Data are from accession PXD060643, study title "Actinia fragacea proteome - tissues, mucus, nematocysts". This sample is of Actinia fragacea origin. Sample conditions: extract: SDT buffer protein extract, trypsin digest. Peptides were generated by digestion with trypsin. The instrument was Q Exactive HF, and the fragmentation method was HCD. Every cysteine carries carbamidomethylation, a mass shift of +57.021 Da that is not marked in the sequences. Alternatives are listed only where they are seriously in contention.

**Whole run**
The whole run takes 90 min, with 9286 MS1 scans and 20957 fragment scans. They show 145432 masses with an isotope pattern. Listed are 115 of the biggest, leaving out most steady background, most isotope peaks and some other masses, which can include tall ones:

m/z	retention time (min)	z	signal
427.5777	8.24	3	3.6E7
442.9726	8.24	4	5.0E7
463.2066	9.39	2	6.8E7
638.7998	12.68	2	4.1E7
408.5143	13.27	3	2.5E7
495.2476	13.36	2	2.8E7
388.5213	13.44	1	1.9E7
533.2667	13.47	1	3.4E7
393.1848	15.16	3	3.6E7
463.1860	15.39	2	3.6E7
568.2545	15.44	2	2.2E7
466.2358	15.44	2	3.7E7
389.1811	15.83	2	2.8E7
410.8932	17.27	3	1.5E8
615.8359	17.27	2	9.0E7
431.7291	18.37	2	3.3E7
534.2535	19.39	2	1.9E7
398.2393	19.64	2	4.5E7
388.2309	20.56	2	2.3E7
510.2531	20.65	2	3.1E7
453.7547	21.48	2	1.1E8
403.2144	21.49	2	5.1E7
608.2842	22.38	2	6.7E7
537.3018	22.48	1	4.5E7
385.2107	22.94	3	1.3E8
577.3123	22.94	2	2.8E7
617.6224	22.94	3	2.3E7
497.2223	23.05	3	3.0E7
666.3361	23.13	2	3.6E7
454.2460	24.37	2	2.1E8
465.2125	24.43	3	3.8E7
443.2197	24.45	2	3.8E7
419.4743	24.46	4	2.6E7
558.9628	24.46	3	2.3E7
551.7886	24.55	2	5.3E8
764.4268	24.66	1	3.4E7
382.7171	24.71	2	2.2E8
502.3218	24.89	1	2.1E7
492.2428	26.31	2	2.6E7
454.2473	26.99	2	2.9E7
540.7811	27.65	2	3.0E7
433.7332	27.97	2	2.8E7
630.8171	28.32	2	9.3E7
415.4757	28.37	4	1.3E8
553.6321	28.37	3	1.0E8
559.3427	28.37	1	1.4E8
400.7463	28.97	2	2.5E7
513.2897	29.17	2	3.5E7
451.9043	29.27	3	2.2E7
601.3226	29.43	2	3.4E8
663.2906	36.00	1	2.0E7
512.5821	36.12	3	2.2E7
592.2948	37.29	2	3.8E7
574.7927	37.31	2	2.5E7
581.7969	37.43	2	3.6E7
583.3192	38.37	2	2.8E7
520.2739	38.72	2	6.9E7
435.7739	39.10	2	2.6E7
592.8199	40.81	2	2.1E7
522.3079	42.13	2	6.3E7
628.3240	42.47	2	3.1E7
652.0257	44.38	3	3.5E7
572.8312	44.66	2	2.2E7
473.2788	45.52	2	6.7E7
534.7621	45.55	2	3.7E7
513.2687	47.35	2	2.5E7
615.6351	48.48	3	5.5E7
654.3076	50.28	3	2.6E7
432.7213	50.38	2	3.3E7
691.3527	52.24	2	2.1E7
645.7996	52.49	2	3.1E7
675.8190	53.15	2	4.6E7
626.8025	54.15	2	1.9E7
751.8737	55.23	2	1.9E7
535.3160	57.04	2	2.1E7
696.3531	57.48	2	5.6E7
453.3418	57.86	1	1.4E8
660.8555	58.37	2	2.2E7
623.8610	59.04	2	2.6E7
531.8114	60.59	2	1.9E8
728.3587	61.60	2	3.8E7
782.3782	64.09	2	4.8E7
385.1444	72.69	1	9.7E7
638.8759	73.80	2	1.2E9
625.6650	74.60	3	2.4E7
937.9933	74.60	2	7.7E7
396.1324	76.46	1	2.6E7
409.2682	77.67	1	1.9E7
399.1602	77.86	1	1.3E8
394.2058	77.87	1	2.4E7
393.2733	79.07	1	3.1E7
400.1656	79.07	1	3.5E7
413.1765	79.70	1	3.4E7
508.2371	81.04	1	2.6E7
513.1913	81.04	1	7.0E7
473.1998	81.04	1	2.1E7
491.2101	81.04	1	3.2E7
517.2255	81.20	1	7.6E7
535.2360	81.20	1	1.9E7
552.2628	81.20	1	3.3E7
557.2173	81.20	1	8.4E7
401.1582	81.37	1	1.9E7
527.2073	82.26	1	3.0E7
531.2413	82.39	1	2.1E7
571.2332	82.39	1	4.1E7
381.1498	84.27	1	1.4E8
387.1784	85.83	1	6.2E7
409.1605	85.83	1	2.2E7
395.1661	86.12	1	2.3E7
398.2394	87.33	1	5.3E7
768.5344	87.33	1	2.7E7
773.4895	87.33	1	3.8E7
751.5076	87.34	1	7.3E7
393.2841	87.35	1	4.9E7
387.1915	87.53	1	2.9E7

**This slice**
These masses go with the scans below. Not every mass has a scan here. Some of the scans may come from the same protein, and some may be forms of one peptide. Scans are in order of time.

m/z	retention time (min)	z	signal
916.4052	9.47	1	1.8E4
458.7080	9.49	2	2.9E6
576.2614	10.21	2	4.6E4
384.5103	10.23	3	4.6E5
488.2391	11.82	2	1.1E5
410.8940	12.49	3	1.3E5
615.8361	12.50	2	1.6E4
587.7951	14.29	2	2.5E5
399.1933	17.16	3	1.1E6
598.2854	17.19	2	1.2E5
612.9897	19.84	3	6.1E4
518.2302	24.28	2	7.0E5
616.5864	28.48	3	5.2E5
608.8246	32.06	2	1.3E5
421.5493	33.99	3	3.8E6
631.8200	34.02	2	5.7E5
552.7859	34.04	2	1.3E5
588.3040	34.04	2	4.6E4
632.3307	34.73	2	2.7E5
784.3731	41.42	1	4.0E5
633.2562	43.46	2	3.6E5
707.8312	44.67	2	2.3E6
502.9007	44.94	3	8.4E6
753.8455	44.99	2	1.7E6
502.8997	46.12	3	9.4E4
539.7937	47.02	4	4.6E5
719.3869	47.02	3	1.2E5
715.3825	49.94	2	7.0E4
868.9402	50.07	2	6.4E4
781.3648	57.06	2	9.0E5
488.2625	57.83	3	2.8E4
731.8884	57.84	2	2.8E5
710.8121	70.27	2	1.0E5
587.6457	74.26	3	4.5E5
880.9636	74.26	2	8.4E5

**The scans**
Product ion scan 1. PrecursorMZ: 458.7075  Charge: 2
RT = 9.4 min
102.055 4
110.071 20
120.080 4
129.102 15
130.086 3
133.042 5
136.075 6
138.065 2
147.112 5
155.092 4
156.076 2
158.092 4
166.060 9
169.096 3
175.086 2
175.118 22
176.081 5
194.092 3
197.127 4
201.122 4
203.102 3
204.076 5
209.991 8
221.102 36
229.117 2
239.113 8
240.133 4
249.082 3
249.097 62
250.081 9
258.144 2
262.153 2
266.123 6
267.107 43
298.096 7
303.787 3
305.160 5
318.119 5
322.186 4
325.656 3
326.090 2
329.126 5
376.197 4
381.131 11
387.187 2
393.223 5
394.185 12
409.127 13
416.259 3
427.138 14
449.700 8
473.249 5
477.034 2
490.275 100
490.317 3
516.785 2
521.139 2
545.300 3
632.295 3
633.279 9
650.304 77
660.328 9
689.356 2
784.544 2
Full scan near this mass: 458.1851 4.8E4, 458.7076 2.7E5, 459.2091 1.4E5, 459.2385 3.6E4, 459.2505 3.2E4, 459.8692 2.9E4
Assignments:
175.12	y1
322.19	y2
393.22	y3
490.28	y4
650.30	y5
325.66	y5^2
394.19	y6^2
267.11	b2
427.14	b3
158.09	y1-NH3
305.16	y2-NH3
376.20	y3-NH3
473.25	y4-NH3
633.28	y5-NH3
249.10	b2-H2O
409.13	b3-H2O
102.06	a1
239.11	a2
449.70	parent-H2O^2
169.10	PA internal
298.10	HC internal
329.13	CPA internal
110.07	immonium H
120.08	immonium F
133.04	immonium C(cam)
First choice: EHCPAFR (confidence 0.99)
Source protein: Uncharacterized protein LOC116290938 (LOC116290938, A0A6P8HMQ5, Actinia tenebrosa)

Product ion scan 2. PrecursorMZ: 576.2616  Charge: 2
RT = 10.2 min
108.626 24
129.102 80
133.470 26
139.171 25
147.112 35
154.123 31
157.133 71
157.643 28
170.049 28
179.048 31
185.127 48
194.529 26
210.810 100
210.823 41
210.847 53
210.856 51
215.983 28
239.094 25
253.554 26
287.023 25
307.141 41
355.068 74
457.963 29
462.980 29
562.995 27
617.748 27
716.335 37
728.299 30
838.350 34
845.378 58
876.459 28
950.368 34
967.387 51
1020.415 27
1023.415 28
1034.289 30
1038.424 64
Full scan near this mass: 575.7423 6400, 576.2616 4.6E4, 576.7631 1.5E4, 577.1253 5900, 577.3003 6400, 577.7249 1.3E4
Assignments:
147.11	y1
307.14	y2
838.35	y6
967.39	y7
1038.42	y8
185.13	b2
716.34	b6
845.38	b7
129.10	y1-H2O
950.37	y7-NH3
1020.42	y8-H2O
157.13	a2
First choice: LAEMRDECK (confidence 0.99)
Source protein: Uncharacterized protein LOC116290938 (LOC116290938, A0A6P8HMQ5, Actinia tenebrosa)

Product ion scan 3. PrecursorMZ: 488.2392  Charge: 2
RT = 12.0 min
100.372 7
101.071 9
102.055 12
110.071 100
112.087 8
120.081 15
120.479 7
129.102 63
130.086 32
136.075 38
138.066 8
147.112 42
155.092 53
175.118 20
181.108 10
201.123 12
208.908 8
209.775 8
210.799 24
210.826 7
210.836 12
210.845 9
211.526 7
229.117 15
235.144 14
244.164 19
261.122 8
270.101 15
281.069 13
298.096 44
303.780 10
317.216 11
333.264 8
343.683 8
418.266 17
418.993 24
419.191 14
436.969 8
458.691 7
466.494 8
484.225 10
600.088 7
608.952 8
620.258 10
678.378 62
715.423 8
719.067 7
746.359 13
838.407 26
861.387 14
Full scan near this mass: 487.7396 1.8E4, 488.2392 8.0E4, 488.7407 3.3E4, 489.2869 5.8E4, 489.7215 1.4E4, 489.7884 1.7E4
Assignments:
147.11	y1
317.22	y3
418.27	y4
678.38	y6
838.41	y7
298.10	b2
129.10	y1-H2O
130.09	y1-NH3
201.12	y4-NH3^2
270.10	a2
261.12	PY internal
419.19	PYTG internal
110.07	immonium H
136.08	immonium Y
First choice: HCPYTGLK (confidence 0.99)
Source protein: Uncharacterized protein LOC116290938 (LOC116290938, A0A6P8HMQ5, Actinia tenebrosa)

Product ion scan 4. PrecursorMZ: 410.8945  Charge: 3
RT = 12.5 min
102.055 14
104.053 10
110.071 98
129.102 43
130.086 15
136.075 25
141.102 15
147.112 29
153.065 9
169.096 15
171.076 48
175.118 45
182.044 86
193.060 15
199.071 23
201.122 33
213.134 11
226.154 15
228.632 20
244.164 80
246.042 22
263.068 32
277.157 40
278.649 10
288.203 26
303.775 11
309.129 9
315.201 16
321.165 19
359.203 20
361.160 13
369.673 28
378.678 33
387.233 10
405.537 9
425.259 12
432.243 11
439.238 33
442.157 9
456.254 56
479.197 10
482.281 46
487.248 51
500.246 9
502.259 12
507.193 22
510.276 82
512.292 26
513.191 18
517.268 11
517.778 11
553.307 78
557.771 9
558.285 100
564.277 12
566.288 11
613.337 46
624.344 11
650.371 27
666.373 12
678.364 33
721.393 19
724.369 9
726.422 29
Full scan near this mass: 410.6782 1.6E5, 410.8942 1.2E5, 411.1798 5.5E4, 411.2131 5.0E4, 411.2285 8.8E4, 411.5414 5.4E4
Assignments:
175.12	y1
359.20	y3
456.25	y4
228.63	y4^2
553.31	y5
277.16	y5^2
624.34	y6
721.39	y7
439.24	b4
510.28	b5
678.36	b7
482.28	a5
650.37	a7
First choice: RGPQAPAPPPSR (confidence 0.99)
Source protein: Basic proline-rich protein-like (LOC116296730, A0A6P8I7J9, Actinia tenebrosa)

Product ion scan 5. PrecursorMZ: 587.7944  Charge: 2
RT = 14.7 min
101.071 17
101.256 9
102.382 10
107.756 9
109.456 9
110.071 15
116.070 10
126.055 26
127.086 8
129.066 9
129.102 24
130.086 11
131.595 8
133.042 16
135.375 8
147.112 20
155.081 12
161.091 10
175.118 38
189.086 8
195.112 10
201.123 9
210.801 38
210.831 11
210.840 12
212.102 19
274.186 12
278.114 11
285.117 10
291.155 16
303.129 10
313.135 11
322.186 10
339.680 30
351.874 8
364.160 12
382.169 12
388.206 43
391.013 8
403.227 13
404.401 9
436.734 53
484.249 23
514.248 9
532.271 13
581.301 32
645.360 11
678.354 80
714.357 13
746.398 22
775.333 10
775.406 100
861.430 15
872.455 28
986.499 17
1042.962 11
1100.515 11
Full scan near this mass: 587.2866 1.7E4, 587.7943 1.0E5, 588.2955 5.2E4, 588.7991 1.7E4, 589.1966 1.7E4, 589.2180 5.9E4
Assignments:
175.12	y1
484.25	y4
581.30	y5
678.35	y6
339.68	y6^2
775.41	y7
388.21	y7^2
872.46	y8
436.73	y8^2
986.50	y10
189.09	b2
303.13	b4
285.12	b4-H2O
382.17	b5-H2O
161.09	a2
127.09	GP-CO internal
155.08	GP internal
195.11	PP internal
212.10	GGP internal
First choice: STGGPPPPPPDR (confidence 0.99)
Source protein: Basic proline-rich protein-like (LOC116296730, A0A6P8I7J9, Actinia tenebrosa)

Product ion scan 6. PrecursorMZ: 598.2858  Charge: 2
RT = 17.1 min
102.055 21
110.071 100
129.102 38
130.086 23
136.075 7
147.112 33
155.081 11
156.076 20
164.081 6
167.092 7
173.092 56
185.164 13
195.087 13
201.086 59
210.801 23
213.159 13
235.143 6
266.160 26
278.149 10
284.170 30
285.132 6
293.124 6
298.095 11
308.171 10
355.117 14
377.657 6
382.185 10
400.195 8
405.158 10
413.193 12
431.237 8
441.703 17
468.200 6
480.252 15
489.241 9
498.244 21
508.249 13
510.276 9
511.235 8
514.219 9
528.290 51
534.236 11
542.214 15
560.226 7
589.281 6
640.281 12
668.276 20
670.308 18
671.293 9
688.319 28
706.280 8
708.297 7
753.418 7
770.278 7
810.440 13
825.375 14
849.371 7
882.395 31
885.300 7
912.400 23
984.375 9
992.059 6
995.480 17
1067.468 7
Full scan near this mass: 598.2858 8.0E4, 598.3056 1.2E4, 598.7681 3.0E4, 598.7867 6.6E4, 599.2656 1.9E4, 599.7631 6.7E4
Assignments:
147.11	y1
284.17	y2
431.24	y3
528.29	y4
688.32	y5
825.38	y6
413.19	y6^2
882.40	y7
441.70	y7^2
995.48	y8
498.24	y8^2
201.09	b2
508.25	b5
668.28	b6
912.40	b8
129.10	y1-H2O
130.09	y1-NH3
266.16	y2-H2O
510.28	y4-H2O
671.29	y5-NH3
173.09	a2
480.25	a5
640.28	a6
589.28	parent-H2O^2
167.09	GH-CO internal
195.09	GH internal
285.13	FH internal
298.10	HC internal
308.17	LGH internal
355.12	GHC internal
382.19	PFH internal
405.16	CPF internal
468.20	LGHC internal
542.21	HCPF internal
102.06	immonium E
110.07	immonium H
First choice: AELGHCPFHK (confidence 0.99)
Source protein: Uncharacterized protein LOC116290938 (LOC116290938, A0A6P8HMQ5, Actinia tenebrosa)

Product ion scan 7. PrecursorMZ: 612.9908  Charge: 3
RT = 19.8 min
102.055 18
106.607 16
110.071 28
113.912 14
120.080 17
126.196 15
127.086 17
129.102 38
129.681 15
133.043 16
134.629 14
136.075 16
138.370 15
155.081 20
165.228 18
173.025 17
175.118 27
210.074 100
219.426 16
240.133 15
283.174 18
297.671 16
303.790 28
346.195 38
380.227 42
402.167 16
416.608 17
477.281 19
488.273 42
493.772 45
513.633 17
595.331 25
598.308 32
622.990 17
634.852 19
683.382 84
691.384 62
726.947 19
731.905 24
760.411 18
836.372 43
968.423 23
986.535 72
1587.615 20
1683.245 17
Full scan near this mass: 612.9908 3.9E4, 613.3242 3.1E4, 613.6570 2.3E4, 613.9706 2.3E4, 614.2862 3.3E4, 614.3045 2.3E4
Assignments:
175.12	y1
297.67	y5^2
691.38	y6
346.20	y6^2
986.54	y9
493.77	y9^2
634.85	y12^2
683.38	y13^2
731.91	y14^2
760.41	y15^2
102.06	a1
283.17	PGK internal
380.23	PPGK internal
477.28	PPPGK internal
First choice: ETSGPPPGKPPTPPPPQR (confidence 0.90)
Source protein: Basic proline-rich protein-like (LOC116296730, A0A6P8I7J9, Actinia tenebrosa)

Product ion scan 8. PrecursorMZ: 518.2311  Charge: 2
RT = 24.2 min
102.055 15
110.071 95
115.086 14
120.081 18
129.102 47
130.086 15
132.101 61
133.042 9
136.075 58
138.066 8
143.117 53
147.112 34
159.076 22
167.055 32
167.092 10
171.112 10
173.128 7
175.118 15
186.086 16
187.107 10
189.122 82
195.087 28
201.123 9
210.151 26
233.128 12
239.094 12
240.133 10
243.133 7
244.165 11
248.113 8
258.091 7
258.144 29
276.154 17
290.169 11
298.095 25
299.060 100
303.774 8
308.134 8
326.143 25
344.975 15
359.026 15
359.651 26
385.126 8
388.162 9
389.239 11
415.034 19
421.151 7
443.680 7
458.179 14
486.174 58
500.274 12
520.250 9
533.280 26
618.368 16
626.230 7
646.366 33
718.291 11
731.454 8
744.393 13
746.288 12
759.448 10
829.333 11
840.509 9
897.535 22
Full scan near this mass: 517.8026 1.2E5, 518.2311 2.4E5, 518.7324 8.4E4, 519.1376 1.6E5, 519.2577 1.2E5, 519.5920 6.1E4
Assignments:
132.10	y1
189.12	y2
290.17	y3
326.14	b3
486.17	b4
746.29	b6
171.11	y2-H2O
308.13	b3-H2O
829.33	b7-H2O
443.68	b8-H2O^2
458.18	a4
718.29	a6
385.13	SHC internal
421.15	CPY internal
110.07	immonium H
133.04	immonium C(cam)
136.08	immonium Y
First choice: TSHCPYTGL (confidence 0.99)
Source protein: Uncharacterized protein LOC116290938 (LOC116290938, A0A6P8HMQ5, Actinia tenebrosa)

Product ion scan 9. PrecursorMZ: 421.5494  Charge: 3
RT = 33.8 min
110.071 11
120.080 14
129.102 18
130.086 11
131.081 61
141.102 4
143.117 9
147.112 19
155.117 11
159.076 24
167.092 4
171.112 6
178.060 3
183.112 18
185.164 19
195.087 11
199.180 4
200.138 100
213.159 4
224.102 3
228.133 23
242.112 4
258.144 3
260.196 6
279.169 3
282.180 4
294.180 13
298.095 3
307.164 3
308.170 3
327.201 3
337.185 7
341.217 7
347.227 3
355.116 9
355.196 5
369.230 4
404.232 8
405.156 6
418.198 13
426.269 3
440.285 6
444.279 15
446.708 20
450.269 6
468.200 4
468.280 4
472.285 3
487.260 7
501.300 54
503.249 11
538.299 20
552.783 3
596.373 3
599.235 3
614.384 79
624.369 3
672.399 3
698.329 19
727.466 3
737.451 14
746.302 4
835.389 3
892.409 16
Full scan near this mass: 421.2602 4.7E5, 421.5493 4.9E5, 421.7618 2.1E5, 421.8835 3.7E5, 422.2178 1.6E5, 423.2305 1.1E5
Assignments:
147.11	y1
294.18	y2
538.30	y4
698.33	y5
835.39	y6
418.20	y6^2
892.41	y7
446.71	y7^2
503.25	y8^2
552.78	y9^2
159.08	b2
258.14	b3
129.10	y1-H2O
130.09	y1-NH3
131.08	a2
308.17	IGH internal
341.22	AVIG internal
355.12	GHC internal
405.16	CPF internal
468.20	IGHC internal
110.07	immonium H
120.08	immonium F
First choice: SAVIGHCPFFK (confidence 0.99)
Source protein: Uncharacterized protein LOC116290938 (LOC116290938, A0A6P8HMQ5, Actinia tenebrosa)

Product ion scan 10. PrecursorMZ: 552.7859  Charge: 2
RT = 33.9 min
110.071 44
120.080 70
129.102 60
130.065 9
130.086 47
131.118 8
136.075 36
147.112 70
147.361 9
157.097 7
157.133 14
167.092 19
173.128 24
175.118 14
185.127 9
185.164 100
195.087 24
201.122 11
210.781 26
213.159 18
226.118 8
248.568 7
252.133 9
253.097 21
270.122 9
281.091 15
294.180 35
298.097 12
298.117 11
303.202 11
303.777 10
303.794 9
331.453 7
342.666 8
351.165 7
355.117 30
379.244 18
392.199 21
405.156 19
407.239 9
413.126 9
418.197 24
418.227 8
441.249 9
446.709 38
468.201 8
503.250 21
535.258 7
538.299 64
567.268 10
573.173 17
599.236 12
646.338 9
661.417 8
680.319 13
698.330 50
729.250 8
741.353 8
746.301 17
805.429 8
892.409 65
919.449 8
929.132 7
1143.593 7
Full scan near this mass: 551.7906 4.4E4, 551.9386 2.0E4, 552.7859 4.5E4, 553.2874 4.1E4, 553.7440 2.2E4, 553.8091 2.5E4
Against scan 9, this peptide measures about 158.07 Da lighter. The peaks in common include scan 9's y1, y2, y4, y5, y6^2, y7, y7^2 and y8^2.
Assignments:
147.11	y1
294.18	y2
441.25	y3
538.30	y4
698.33	y5
418.20	y6^2
892.41	y7
446.71	y7^2
503.25	y8^2
213.16	b2
407.24	b4
567.27	b5
129.10	y1-H2O
130.09	y1-NH3
185.16	a2
379.24	a4
167.09	GH-CO internal
195.09	GH internal
298.10	HC internal
355.12	GHC internal
405.16	CPF internal
468.20	IGHC internal
110.07	immonium H
120.08	immonium F
First choice: VIGHCPFFK (confidence 0.99)
Source protein: Uncharacterized protein LOC116290938 (LOC116290938, A0A6P8HMQ5, Actinia tenebrosa)

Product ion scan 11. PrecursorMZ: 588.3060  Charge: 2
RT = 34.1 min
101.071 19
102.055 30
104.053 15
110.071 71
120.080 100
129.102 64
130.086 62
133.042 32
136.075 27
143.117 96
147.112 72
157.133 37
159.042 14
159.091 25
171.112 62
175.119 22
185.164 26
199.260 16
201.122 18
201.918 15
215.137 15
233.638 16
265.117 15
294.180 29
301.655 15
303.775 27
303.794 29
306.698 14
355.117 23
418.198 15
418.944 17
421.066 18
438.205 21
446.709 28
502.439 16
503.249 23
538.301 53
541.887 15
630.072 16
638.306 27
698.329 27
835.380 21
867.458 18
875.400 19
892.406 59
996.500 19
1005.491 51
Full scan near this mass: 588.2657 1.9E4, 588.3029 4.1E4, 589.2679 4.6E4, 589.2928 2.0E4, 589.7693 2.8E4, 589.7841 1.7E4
Against scan 10, the neutral mass is about 71.04 Da heavier. The two peak together, so the shorter may have broken off the longer in the ion source. The peaks in common include that scan's y1, y2, y4, y5, y6^2, y7, y7^2 and y8^2. Shifted by that mass: scan 10's b5 to 638.31 (b6 here).
Assignments:
147.11	y1
294.18	y2
538.30	y4
698.33	y5
835.38	y6
418.20	y6^2
892.41	y7
446.71	y7^2
1005.49	y8
503.25	y8^2
171.11	b2
638.31	b6
129.10	y1-H2O
130.09	y1-NH3
143.12	a2
355.12	GHC internal
110.07	immonium H
120.08	immonium F
133.04	immonium C(cam)
First choice: AVIGHCPFFK (confidence 0.99)
Source protein: Uncharacterized protein LOC116290938 (LOC116290938, A0A6P8HMQ5, Actinia tenebrosa)

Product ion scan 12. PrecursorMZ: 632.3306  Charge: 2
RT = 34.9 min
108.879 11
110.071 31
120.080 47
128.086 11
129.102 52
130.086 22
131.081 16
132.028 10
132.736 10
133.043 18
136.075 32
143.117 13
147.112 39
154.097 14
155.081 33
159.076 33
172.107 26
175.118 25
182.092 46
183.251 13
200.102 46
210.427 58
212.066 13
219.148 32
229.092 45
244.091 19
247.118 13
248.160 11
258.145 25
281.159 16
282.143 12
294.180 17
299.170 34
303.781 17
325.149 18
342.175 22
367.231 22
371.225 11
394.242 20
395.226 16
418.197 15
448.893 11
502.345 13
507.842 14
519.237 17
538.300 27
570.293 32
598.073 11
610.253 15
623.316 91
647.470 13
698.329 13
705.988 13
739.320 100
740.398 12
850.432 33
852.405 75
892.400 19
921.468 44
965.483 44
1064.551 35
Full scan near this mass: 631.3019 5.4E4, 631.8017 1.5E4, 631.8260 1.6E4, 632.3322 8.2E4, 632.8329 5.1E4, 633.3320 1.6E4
Assignments:
147.11	y1
519.24	y4
739.32	y6
852.41	y7
965.48	y8
1064.55	y9
200.10	b2
299.17	b3
129.10	y1-H2O
130.09	y1-NH3
258.15	y2-H2O
418.20	y7-NH3^2
182.09	b2-H2O
281.16	b3-H2O
282.14	b3-NH3
394.24	b4-H2O
395.23	b4-NH3
172.11	a2
244.09	NE internal
136.08	immonium Y
First choice: QAVLLGYNEEK (confidence 0.99)
Source protein: Uncharacterized protein LOC116290938 (LOC116290938, A0A6P8HMQ5, Actinia tenebrosa)

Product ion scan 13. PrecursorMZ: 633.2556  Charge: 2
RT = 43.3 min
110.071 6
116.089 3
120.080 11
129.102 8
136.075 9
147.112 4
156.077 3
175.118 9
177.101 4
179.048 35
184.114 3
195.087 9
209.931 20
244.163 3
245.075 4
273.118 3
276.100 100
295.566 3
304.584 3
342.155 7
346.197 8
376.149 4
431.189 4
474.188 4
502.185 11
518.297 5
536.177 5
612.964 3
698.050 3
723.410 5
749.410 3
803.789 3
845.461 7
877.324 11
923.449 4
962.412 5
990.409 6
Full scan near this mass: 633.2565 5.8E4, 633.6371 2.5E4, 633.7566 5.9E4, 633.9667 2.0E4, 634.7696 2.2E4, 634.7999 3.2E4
Assignments:
179.05	y1
276.10	y2
195.09	b2
342.16	b3
502.19	b4
877.32	b7
990.41	b8
474.19	a4
962.41	a8
376.15	PYD internal
536.18	CPYD internal
110.07	immonium H
120.08	immonium F
136.08	immonium Y
First choice: GHFCPYDIPC (confidence 0.99)
Source protein: Uncharacterized protein LOC116290938 (LOC116290938, A0A6P8HMQ5, Actinia tenebrosa)

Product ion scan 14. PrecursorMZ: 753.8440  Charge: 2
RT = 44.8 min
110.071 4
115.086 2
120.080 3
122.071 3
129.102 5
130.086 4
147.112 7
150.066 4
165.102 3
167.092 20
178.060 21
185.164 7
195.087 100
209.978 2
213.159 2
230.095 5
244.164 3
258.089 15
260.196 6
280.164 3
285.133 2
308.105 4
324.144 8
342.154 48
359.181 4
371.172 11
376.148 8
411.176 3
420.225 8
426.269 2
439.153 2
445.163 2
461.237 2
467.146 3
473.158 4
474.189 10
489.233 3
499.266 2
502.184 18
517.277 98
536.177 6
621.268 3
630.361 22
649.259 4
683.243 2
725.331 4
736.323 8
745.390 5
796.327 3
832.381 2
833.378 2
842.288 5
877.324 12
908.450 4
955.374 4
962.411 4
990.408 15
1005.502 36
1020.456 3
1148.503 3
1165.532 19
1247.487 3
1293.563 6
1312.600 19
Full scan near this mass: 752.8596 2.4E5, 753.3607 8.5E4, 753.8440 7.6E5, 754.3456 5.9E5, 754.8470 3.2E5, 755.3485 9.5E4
Relative to scan 13, the neutral mass is about 241.18 Da heavier. The peaks in common include scan 13's b2, b3, b4, b7 and b8. Shifted by that mass: that scan's y1 to 420.23 (y3 here), y2 to 517.28 (y4 here).
Assignments:
147.11	y1
260.20	y2
420.23	y3
517.28	y4
630.36	y5
745.39	y6
908.45	y7
1005.50	y8
1165.53	y9
1312.60	y10
725.33	y11^2
195.09	b2
342.15	b3
502.18	b4
877.32	b7
990.41	b8
1247.49	b10
129.10	y1-H2O
130.09	y1-NH3
499.27	y4-H2O
1148.50	y9-NH3
324.14	b3-H2O
167.09	a2
474.19	a4
962.41	a8
230.10	CP-CO internal
258.09	CP internal
285.13	HF internal
308.11	FC internal
371.17	IPC internal
376.15	PYD internal
445.16	HFC internal
489.23	PYDI internal
536.18	CPYD internal
110.07	immonium H
120.08	immonium F
First choice: GHFCPYDIPCLK (confidence 0.99)
Source protein: Uncharacterized protein LOC116290938 (LOC116290938, A0A6P8HMQ5, Actinia tenebrosa)

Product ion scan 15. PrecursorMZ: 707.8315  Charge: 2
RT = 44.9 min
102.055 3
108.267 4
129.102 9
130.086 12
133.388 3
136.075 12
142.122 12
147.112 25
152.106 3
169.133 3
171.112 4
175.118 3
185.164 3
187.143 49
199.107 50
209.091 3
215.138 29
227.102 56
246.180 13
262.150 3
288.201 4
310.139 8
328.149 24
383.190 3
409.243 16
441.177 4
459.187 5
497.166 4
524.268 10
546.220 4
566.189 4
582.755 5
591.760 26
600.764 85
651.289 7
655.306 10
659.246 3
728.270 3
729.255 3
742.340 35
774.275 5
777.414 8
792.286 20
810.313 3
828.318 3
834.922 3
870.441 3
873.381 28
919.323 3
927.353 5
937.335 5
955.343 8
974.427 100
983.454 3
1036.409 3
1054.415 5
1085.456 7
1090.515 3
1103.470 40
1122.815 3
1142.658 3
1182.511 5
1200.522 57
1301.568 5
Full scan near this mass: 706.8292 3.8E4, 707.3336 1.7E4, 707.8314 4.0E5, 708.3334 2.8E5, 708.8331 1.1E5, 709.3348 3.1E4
Assignments:
147.11	y1
246.18	y2
409.24	y3
524.27	y4
655.31	y5
742.34	y6
873.38	y7
974.43	y8
1103.47	y9
1200.52	y10
600.76	y10^2
1301.57	y11
651.29	y11^2
215.14	b2
129.10	y1-H2O
130.09	y1-NH3
1085.46	y9-H2O
1182.51	y10-H2O
591.76	y10-H2O^2
187.14	a2
171.11	TP-CO internal
199.11	TP internal
209.09	PE-H2O internal
227.10	PE internal
310.14	TPE-H2O internal
328.15	TPE internal
459.19	PETM internal
497.17	SMDY internal
546.22	PETMS internal
102.06	immonium E
136.08	immonium Y
First choice: ITPETMSMDYVK (confidence 0.99)
Source protein: Uncharacterized protein LOC116290938 (LOC116290938, A0A6P8HMQ5, Actinia tenebrosa)

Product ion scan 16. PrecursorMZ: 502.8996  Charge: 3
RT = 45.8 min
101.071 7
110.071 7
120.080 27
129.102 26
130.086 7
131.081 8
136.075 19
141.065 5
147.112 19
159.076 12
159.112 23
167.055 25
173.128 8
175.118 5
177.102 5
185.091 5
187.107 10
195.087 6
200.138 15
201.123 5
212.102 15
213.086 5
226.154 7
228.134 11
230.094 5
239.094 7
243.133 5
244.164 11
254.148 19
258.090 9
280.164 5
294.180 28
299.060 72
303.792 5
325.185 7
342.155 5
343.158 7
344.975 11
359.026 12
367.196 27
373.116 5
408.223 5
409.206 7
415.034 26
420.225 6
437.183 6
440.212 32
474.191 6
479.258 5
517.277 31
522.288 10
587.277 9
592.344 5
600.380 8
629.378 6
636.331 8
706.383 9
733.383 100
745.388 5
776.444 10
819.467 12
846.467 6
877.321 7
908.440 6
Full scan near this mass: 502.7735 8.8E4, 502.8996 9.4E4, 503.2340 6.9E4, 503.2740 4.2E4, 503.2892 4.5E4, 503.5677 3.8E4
The same neutral mass as scan 14, at another charge. Shared peaks include that scan's b2, b3, b7, y1, y3, y4, y6 and y7.
Assignments:
147.11	y1
420.23	y3
517.28	y4
745.39	y6
908.44	y7
195.09	b2
342.16	b3
877.32	b7
129.10	y1-H2O
130.09	y1-NH3
110.07	immonium H
120.08	immonium F
136.08	immonium Y
First choice: GHFCPYDIPCLK (confidence 0.99)
Source protein: Uncharacterized protein LOC116290938 (LOC116290938, A0A6P8HMQ5, Actinia tenebrosa)

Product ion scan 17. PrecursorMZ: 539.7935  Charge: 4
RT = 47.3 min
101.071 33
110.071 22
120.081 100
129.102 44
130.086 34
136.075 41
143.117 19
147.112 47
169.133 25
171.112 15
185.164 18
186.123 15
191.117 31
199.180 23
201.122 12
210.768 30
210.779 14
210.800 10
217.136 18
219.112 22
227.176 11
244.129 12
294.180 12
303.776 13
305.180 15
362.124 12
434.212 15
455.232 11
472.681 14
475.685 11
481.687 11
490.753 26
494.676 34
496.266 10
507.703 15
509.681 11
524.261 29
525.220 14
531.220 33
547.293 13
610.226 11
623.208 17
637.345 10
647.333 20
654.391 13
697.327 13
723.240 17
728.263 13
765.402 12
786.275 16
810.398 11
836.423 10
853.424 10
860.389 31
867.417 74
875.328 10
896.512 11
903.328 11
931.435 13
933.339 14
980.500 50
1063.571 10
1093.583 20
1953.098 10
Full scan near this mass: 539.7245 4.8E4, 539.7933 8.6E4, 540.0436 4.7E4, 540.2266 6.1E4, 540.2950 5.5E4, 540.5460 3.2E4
Assignments:
147.11	y1
647.33	y5
810.40	y6
867.42	y7
434.21	y7^2
980.50	y8
490.75	y8^2
1093.58	y9
547.29	y9^2
524.26	b5
637.35	b6
765.40	b7
1063.57	b10
129.10	y1-H2O
130.09	y1-NH3
217.14	a2
496.27	a5
101.07	immonium Q
110.07	immonium H
136.08	immonium Y
First choice: IMAHAIQQAVLLGYNEEKK (confidence 0.99)
Source protein: Uncharacterized protein LOC116290938 (LOC116290938, A0A6P8HMQ5, Actinia tenebrosa)

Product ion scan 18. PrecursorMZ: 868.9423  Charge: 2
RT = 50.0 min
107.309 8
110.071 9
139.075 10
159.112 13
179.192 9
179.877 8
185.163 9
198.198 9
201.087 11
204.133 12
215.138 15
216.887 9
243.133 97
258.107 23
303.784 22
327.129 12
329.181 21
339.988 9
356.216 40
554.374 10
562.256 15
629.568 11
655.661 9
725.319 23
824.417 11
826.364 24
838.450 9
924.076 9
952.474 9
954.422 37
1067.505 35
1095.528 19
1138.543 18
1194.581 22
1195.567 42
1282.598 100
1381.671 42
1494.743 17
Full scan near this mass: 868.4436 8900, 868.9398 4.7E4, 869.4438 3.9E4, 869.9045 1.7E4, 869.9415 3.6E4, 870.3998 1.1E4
Assignments:
562.26	y5
725.32	y6
826.36	y7
954.42	y8
1067.51	y9
1138.54	y10
1195.57	y11
1282.60	y12
1381.67	y13
1494.74	y14
243.13	b2
356.22	b3
215.14	a2
329.18	SGAL internal
First choice: LEIVSGALQTYGSQDR (confidence 0.99)
Source protein: Uncharacterized protein LOC116305227 (LOC116305227, A0A6P8IVF0, Actinia tenebrosa)

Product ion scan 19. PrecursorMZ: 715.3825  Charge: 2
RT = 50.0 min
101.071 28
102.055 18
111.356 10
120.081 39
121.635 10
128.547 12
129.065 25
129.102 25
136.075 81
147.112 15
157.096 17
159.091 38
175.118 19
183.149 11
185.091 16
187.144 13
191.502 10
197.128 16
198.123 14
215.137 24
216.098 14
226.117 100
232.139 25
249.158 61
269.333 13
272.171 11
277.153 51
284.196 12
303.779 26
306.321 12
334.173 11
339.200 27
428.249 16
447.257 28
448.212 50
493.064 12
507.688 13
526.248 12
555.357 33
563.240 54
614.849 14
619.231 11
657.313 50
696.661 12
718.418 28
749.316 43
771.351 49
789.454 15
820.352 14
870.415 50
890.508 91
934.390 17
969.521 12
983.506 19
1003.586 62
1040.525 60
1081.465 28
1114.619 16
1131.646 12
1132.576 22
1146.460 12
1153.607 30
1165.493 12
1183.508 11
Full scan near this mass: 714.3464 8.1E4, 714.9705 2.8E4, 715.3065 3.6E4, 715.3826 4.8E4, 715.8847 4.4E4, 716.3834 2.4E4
Assignments:
175.12	y1
272.17	y2
657.31	y5
771.35	y6
870.42	y7
983.51	y8
1040.53	y9
1153.61	y10
277.15	b2
447.26	b4
249.16	a2
284.20	IIG internal
101.07	immonium Q
136.08	immonium Y
First choice: YIIGLVNPQCPR (confidence 0.99)
Source protein: Uncharacterized protein LOC116288363 (LOC116288363, A0A6P8H3P5, Actinia tenebrosa)

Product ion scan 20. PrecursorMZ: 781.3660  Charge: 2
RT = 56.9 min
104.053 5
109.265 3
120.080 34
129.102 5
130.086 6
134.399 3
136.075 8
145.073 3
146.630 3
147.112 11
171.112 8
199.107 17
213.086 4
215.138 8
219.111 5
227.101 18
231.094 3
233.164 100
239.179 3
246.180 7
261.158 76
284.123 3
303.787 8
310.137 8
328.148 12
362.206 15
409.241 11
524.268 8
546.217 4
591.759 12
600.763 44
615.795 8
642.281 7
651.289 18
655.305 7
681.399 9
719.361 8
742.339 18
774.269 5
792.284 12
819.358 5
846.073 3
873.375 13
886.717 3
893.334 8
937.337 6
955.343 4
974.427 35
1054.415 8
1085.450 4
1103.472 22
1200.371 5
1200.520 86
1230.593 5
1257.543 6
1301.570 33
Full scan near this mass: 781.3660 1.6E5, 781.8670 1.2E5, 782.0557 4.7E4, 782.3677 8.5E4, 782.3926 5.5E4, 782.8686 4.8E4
Against scan 15, the neutral mass is about 147.07 Da heavier. Shared peaks include scan 15's y6, y7, y8, y9, y10, y10^2, y11 and y11^2. Moved by the same mass: that scan's b2 to 362.21 (b3 here).
Assignments:
147.11	y1
246.18	y2
409.24	y3
524.27	y4
655.31	y5
742.34	y6
873.38	y7
974.43	y8
1103.47	y9
1200.52	y10
600.76	y10^2
1301.57	y11
651.29	y11^2
261.16	b2
362.21	b3
129.10	y1-H2O
130.09	y1-NH3
1085.45	y9-H2O
591.76	y10-H2O^2
642.28	y11-H2O^2
233.16	a2
171.11	TP-CO internal
199.11	TP internal
213.09	ET-H2O internal
215.14	IT internal
227.10	PE internal
231.09	ET internal
310.14	TPE-H2O internal
328.15	TPE internal
546.22	PETMS internal
104.05	immonium M
120.08	immonium F
136.08	immonium Y
First choice: FITPETMSMDYVK (confidence 0.99)
Source protein: Uncharacterized protein LOC116290938 (LOC116290938, A0A6P8HMQ5, Actinia tenebrosa)

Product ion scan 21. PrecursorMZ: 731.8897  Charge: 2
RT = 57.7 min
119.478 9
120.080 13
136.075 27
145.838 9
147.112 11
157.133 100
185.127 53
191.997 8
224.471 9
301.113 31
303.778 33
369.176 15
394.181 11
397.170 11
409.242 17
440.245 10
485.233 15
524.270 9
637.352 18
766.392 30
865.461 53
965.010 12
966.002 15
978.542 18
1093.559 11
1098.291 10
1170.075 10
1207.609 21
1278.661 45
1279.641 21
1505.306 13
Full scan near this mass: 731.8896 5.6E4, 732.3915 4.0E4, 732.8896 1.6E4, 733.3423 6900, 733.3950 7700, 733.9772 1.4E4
Assignments:
147.11	y1
409.24	y3
524.27	y4
637.35	y5
766.39	y6
865.46	y7
978.54	y8
1207.61	y10
1278.66	y11
185.13	b2
485.23	b5
157.13	a2
301.11	AND internal
136.08	immonium Y
First choice: AIANDIVELDYVK (confidence 0.99)
Source protein: a variant or close relative of Uncharacterized protein LOC116290938 (LOC116290938, A0A6P8HMQ5, Actinia tenebrosa)

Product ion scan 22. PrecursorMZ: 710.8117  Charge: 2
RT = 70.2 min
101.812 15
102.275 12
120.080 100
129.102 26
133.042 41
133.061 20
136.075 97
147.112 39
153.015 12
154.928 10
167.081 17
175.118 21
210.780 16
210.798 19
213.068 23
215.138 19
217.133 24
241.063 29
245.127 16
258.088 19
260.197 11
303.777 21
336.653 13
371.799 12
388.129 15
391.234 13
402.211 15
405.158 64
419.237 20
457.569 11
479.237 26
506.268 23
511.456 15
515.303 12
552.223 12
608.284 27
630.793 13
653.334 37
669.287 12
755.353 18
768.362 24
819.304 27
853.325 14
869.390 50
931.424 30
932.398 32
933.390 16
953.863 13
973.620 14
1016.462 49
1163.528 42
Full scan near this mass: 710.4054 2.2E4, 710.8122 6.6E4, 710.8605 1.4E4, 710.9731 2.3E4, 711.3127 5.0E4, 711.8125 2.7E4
Assignments:
147.11	y1
260.20	y2
391.23	y3
608.28	y5
755.35	y6
869.39	y7
1016.46	y8
1163.53	y9
630.79	y10^2
258.09	b2
405.16	b3
552.22	b4
129.10	y1-H2O
853.33	b7-NH3
133.04	a1
217.13	PF-CO internal
245.13	PF internal
120.08	immonium F
First choice: CPFFNFGCMLK (confidence 0.99)
Source protein: Uncharacterized protein LOC116290938 (LOC116290938, A0A6P8HMQ5, Actinia tenebrosa)

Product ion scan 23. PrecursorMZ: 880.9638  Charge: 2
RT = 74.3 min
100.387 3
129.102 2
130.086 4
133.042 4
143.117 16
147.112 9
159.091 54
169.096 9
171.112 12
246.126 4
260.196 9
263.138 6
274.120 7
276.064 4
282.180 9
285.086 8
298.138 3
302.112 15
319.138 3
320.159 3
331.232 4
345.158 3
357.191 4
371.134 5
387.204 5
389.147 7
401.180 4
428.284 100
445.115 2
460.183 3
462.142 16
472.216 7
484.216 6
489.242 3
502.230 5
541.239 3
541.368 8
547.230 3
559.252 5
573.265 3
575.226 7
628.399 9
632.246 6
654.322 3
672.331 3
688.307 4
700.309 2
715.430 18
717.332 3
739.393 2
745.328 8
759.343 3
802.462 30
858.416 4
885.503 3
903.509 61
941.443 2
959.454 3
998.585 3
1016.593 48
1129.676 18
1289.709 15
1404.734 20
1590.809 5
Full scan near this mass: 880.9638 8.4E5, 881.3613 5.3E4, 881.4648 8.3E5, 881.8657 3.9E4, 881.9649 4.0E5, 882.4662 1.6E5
Assignments:
147.11	y1
260.20	y2
331.23	y3
428.28	y4
541.37	y5
628.40	y6
715.43	y7
802.46	y8
903.51	y9
1016.59	y10
1129.68	y11
1289.71	y12
1404.73	y13
1590.81	y14
171.11	b2
357.19	b3
472.22	b4
632.25	b5
745.33	b6
858.42	b7
959.45	b8
129.10	y1-H2O
130.09	y1-NH3
885.50	y9-H2O
998.59	y10-H2O
941.44	b8-H2O
143.12	a2
717.33	a6
169.10	PA internal
246.13	CL-CO internal
274.12	CL internal
276.06	DC internal
282.18	LPA internal
302.11	WD internal
387.20	CLL internal
389.15	DCL internal
401.18	VWD internal
462.14	WDC internal
502.23	DCLL internal
575.23	WDCL internal
133.04	immonium C(cam)
159.09	immonium W
First choice: AVWDCLLTSSSLPAIK (confidence 0.99)
Source protein: Counting factor 60-like (LOC116299823, A0A6P8I8L1, Actinia tenebrosa)

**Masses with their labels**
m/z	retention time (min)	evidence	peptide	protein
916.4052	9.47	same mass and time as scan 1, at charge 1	EHCPAFR	Uncharacterized protein LOC116290938 (A0A6P8HMQ5)
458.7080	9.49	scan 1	EHCPAFR	Uncharacterized protein LOC116290938 (A0A6P8HMQ5)
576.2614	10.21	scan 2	LAEMRDECK	Uncharacterized protein LOC116290938 (A0A6P8HMQ5)
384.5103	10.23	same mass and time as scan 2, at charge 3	LAEMRDECK	Uncharacterized protein LOC116290938 (A0A6P8HMQ5)
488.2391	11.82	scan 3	HCPYTGLK	Uncharacterized protein LOC116290938 (A0A6P8HMQ5)
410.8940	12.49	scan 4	RGPQAPAPPPSR	Basic proline-rich protein-like (A0A6P8I7J9)
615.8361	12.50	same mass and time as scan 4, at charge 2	RGPQAPAPPPSR	Basic proline-rich protein-like (A0A6P8I7J9)
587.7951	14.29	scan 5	STGGPPPPPPDR	Basic proline-rich protein-like (A0A6P8I7J9)
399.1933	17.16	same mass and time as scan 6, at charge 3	AELGHCPFHK	Uncharacterized protein LOC116290938 (A0A6P8HMQ5)
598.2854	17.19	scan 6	AELGHCPFHK	Uncharacterized protein LOC116290938 (A0A6P8HMQ5)
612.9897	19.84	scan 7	ETSGPPPGKPPTPPPPQR	Basic proline-rich protein-like (A0A6P8I7J9)
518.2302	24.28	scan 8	TSHCPYTGL	Uncharacterized protein LOC116290938 (A0A6P8HMQ5)
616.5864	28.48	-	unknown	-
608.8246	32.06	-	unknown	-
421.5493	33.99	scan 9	SAVIGHCPFFK	Uncharacterized protein LOC116290938 (A0A6P8HMQ5)
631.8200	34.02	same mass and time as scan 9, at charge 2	SAVIGHCPFFK	Uncharacterized protein LOC116290938 (A0A6P8HMQ5)
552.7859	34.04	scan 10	VIGHCPFFK	Uncharacterized protein LOC116290938 (A0A6P8HMQ5)
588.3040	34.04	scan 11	AVIGHCPFFK	Uncharacterized protein LOC116290938 (A0A6P8HMQ5)
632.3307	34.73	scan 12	QAVLLGYNEEK	Uncharacterized protein LOC116290938 (A0A6P8HMQ5)
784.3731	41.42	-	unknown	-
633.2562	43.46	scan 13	GHFCPYDIPC	Uncharacterized protein LOC116290938 (A0A6P8HMQ5)
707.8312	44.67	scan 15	ITPETMSMDYVK	Uncharacterized protein LOC116290938 (A0A6P8HMQ5)
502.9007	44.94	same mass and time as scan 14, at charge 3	GHFCPYDIPCLK	Uncharacterized protein LOC116290938 (A0A6P8HMQ5)
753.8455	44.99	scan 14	GHFCPYDIPCLK	Uncharacterized protein LOC116290938 (A0A6P8HMQ5)
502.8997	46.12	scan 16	GHFCPYDIPCLK	Uncharacterized protein LOC116290938 (A0A6P8HMQ5)
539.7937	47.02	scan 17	IMAHAIQQAVLLGYNEEKK	Uncharacterized protein LOC116290938 (A0A6P8HMQ5)
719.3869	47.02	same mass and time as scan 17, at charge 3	IMAHAIQQAVLLGYNEEKK	Uncharacterized protein LOC116290938 (A0A6P8HMQ5)
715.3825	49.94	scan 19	YIIGLVNPQCPR	Uncharacterized protein LOC116288363 (A0A6P8H3P5)
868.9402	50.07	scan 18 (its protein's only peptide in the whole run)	LEIVSGALQTYGSQDR	Uncharacterized protein LOC116305227 (A0A6P8IVF0) (rests on one peptide)
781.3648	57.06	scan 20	FITPETMSMDYVK	Uncharacterized protein LOC116290938 (A0A6P8HMQ5)
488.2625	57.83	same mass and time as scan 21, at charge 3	AIANDIVELDYVK	a variant or close relative of Uncharacterized protein LOC116290938 (A0A6P8HMQ5)
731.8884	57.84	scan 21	AIANDIVELDYVK	a variant or close relative of Uncharacterized protein LOC116290938 (A0A6P8HMQ5)
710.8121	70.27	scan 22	CPFFNFGCMLK	Uncharacterized protein LOC116290938 (A0A6P8HMQ5)
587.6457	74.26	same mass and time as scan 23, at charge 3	AVWDCLLTSSSLPAIK	Counting factor 60-like (A0A6P8I8L1)
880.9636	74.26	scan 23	AVWDCLLTSSSLPAIK	Counting factor 60-like (A0A6P8I8L1)

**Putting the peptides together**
- Scans 1, 2, 3, 6, 8, 9, 10, 11, 12, 13, 14, 15, 16, 17, 20, 21 and 22: 16 peptides of Uncharacterized protein LOC116290938 (LOC116290938, A0A6P8HMQ5, Actinia tenebrosa) or of its close relatives.
- Scans 4, 5 and 7: 3 peptides of Basic proline-rich protein-like (LOC116296730, A0A6P8I7J9, Actinia tenebrosa). These scans cover residues 249-260, 401-412 and 434-451 of its 590 residues.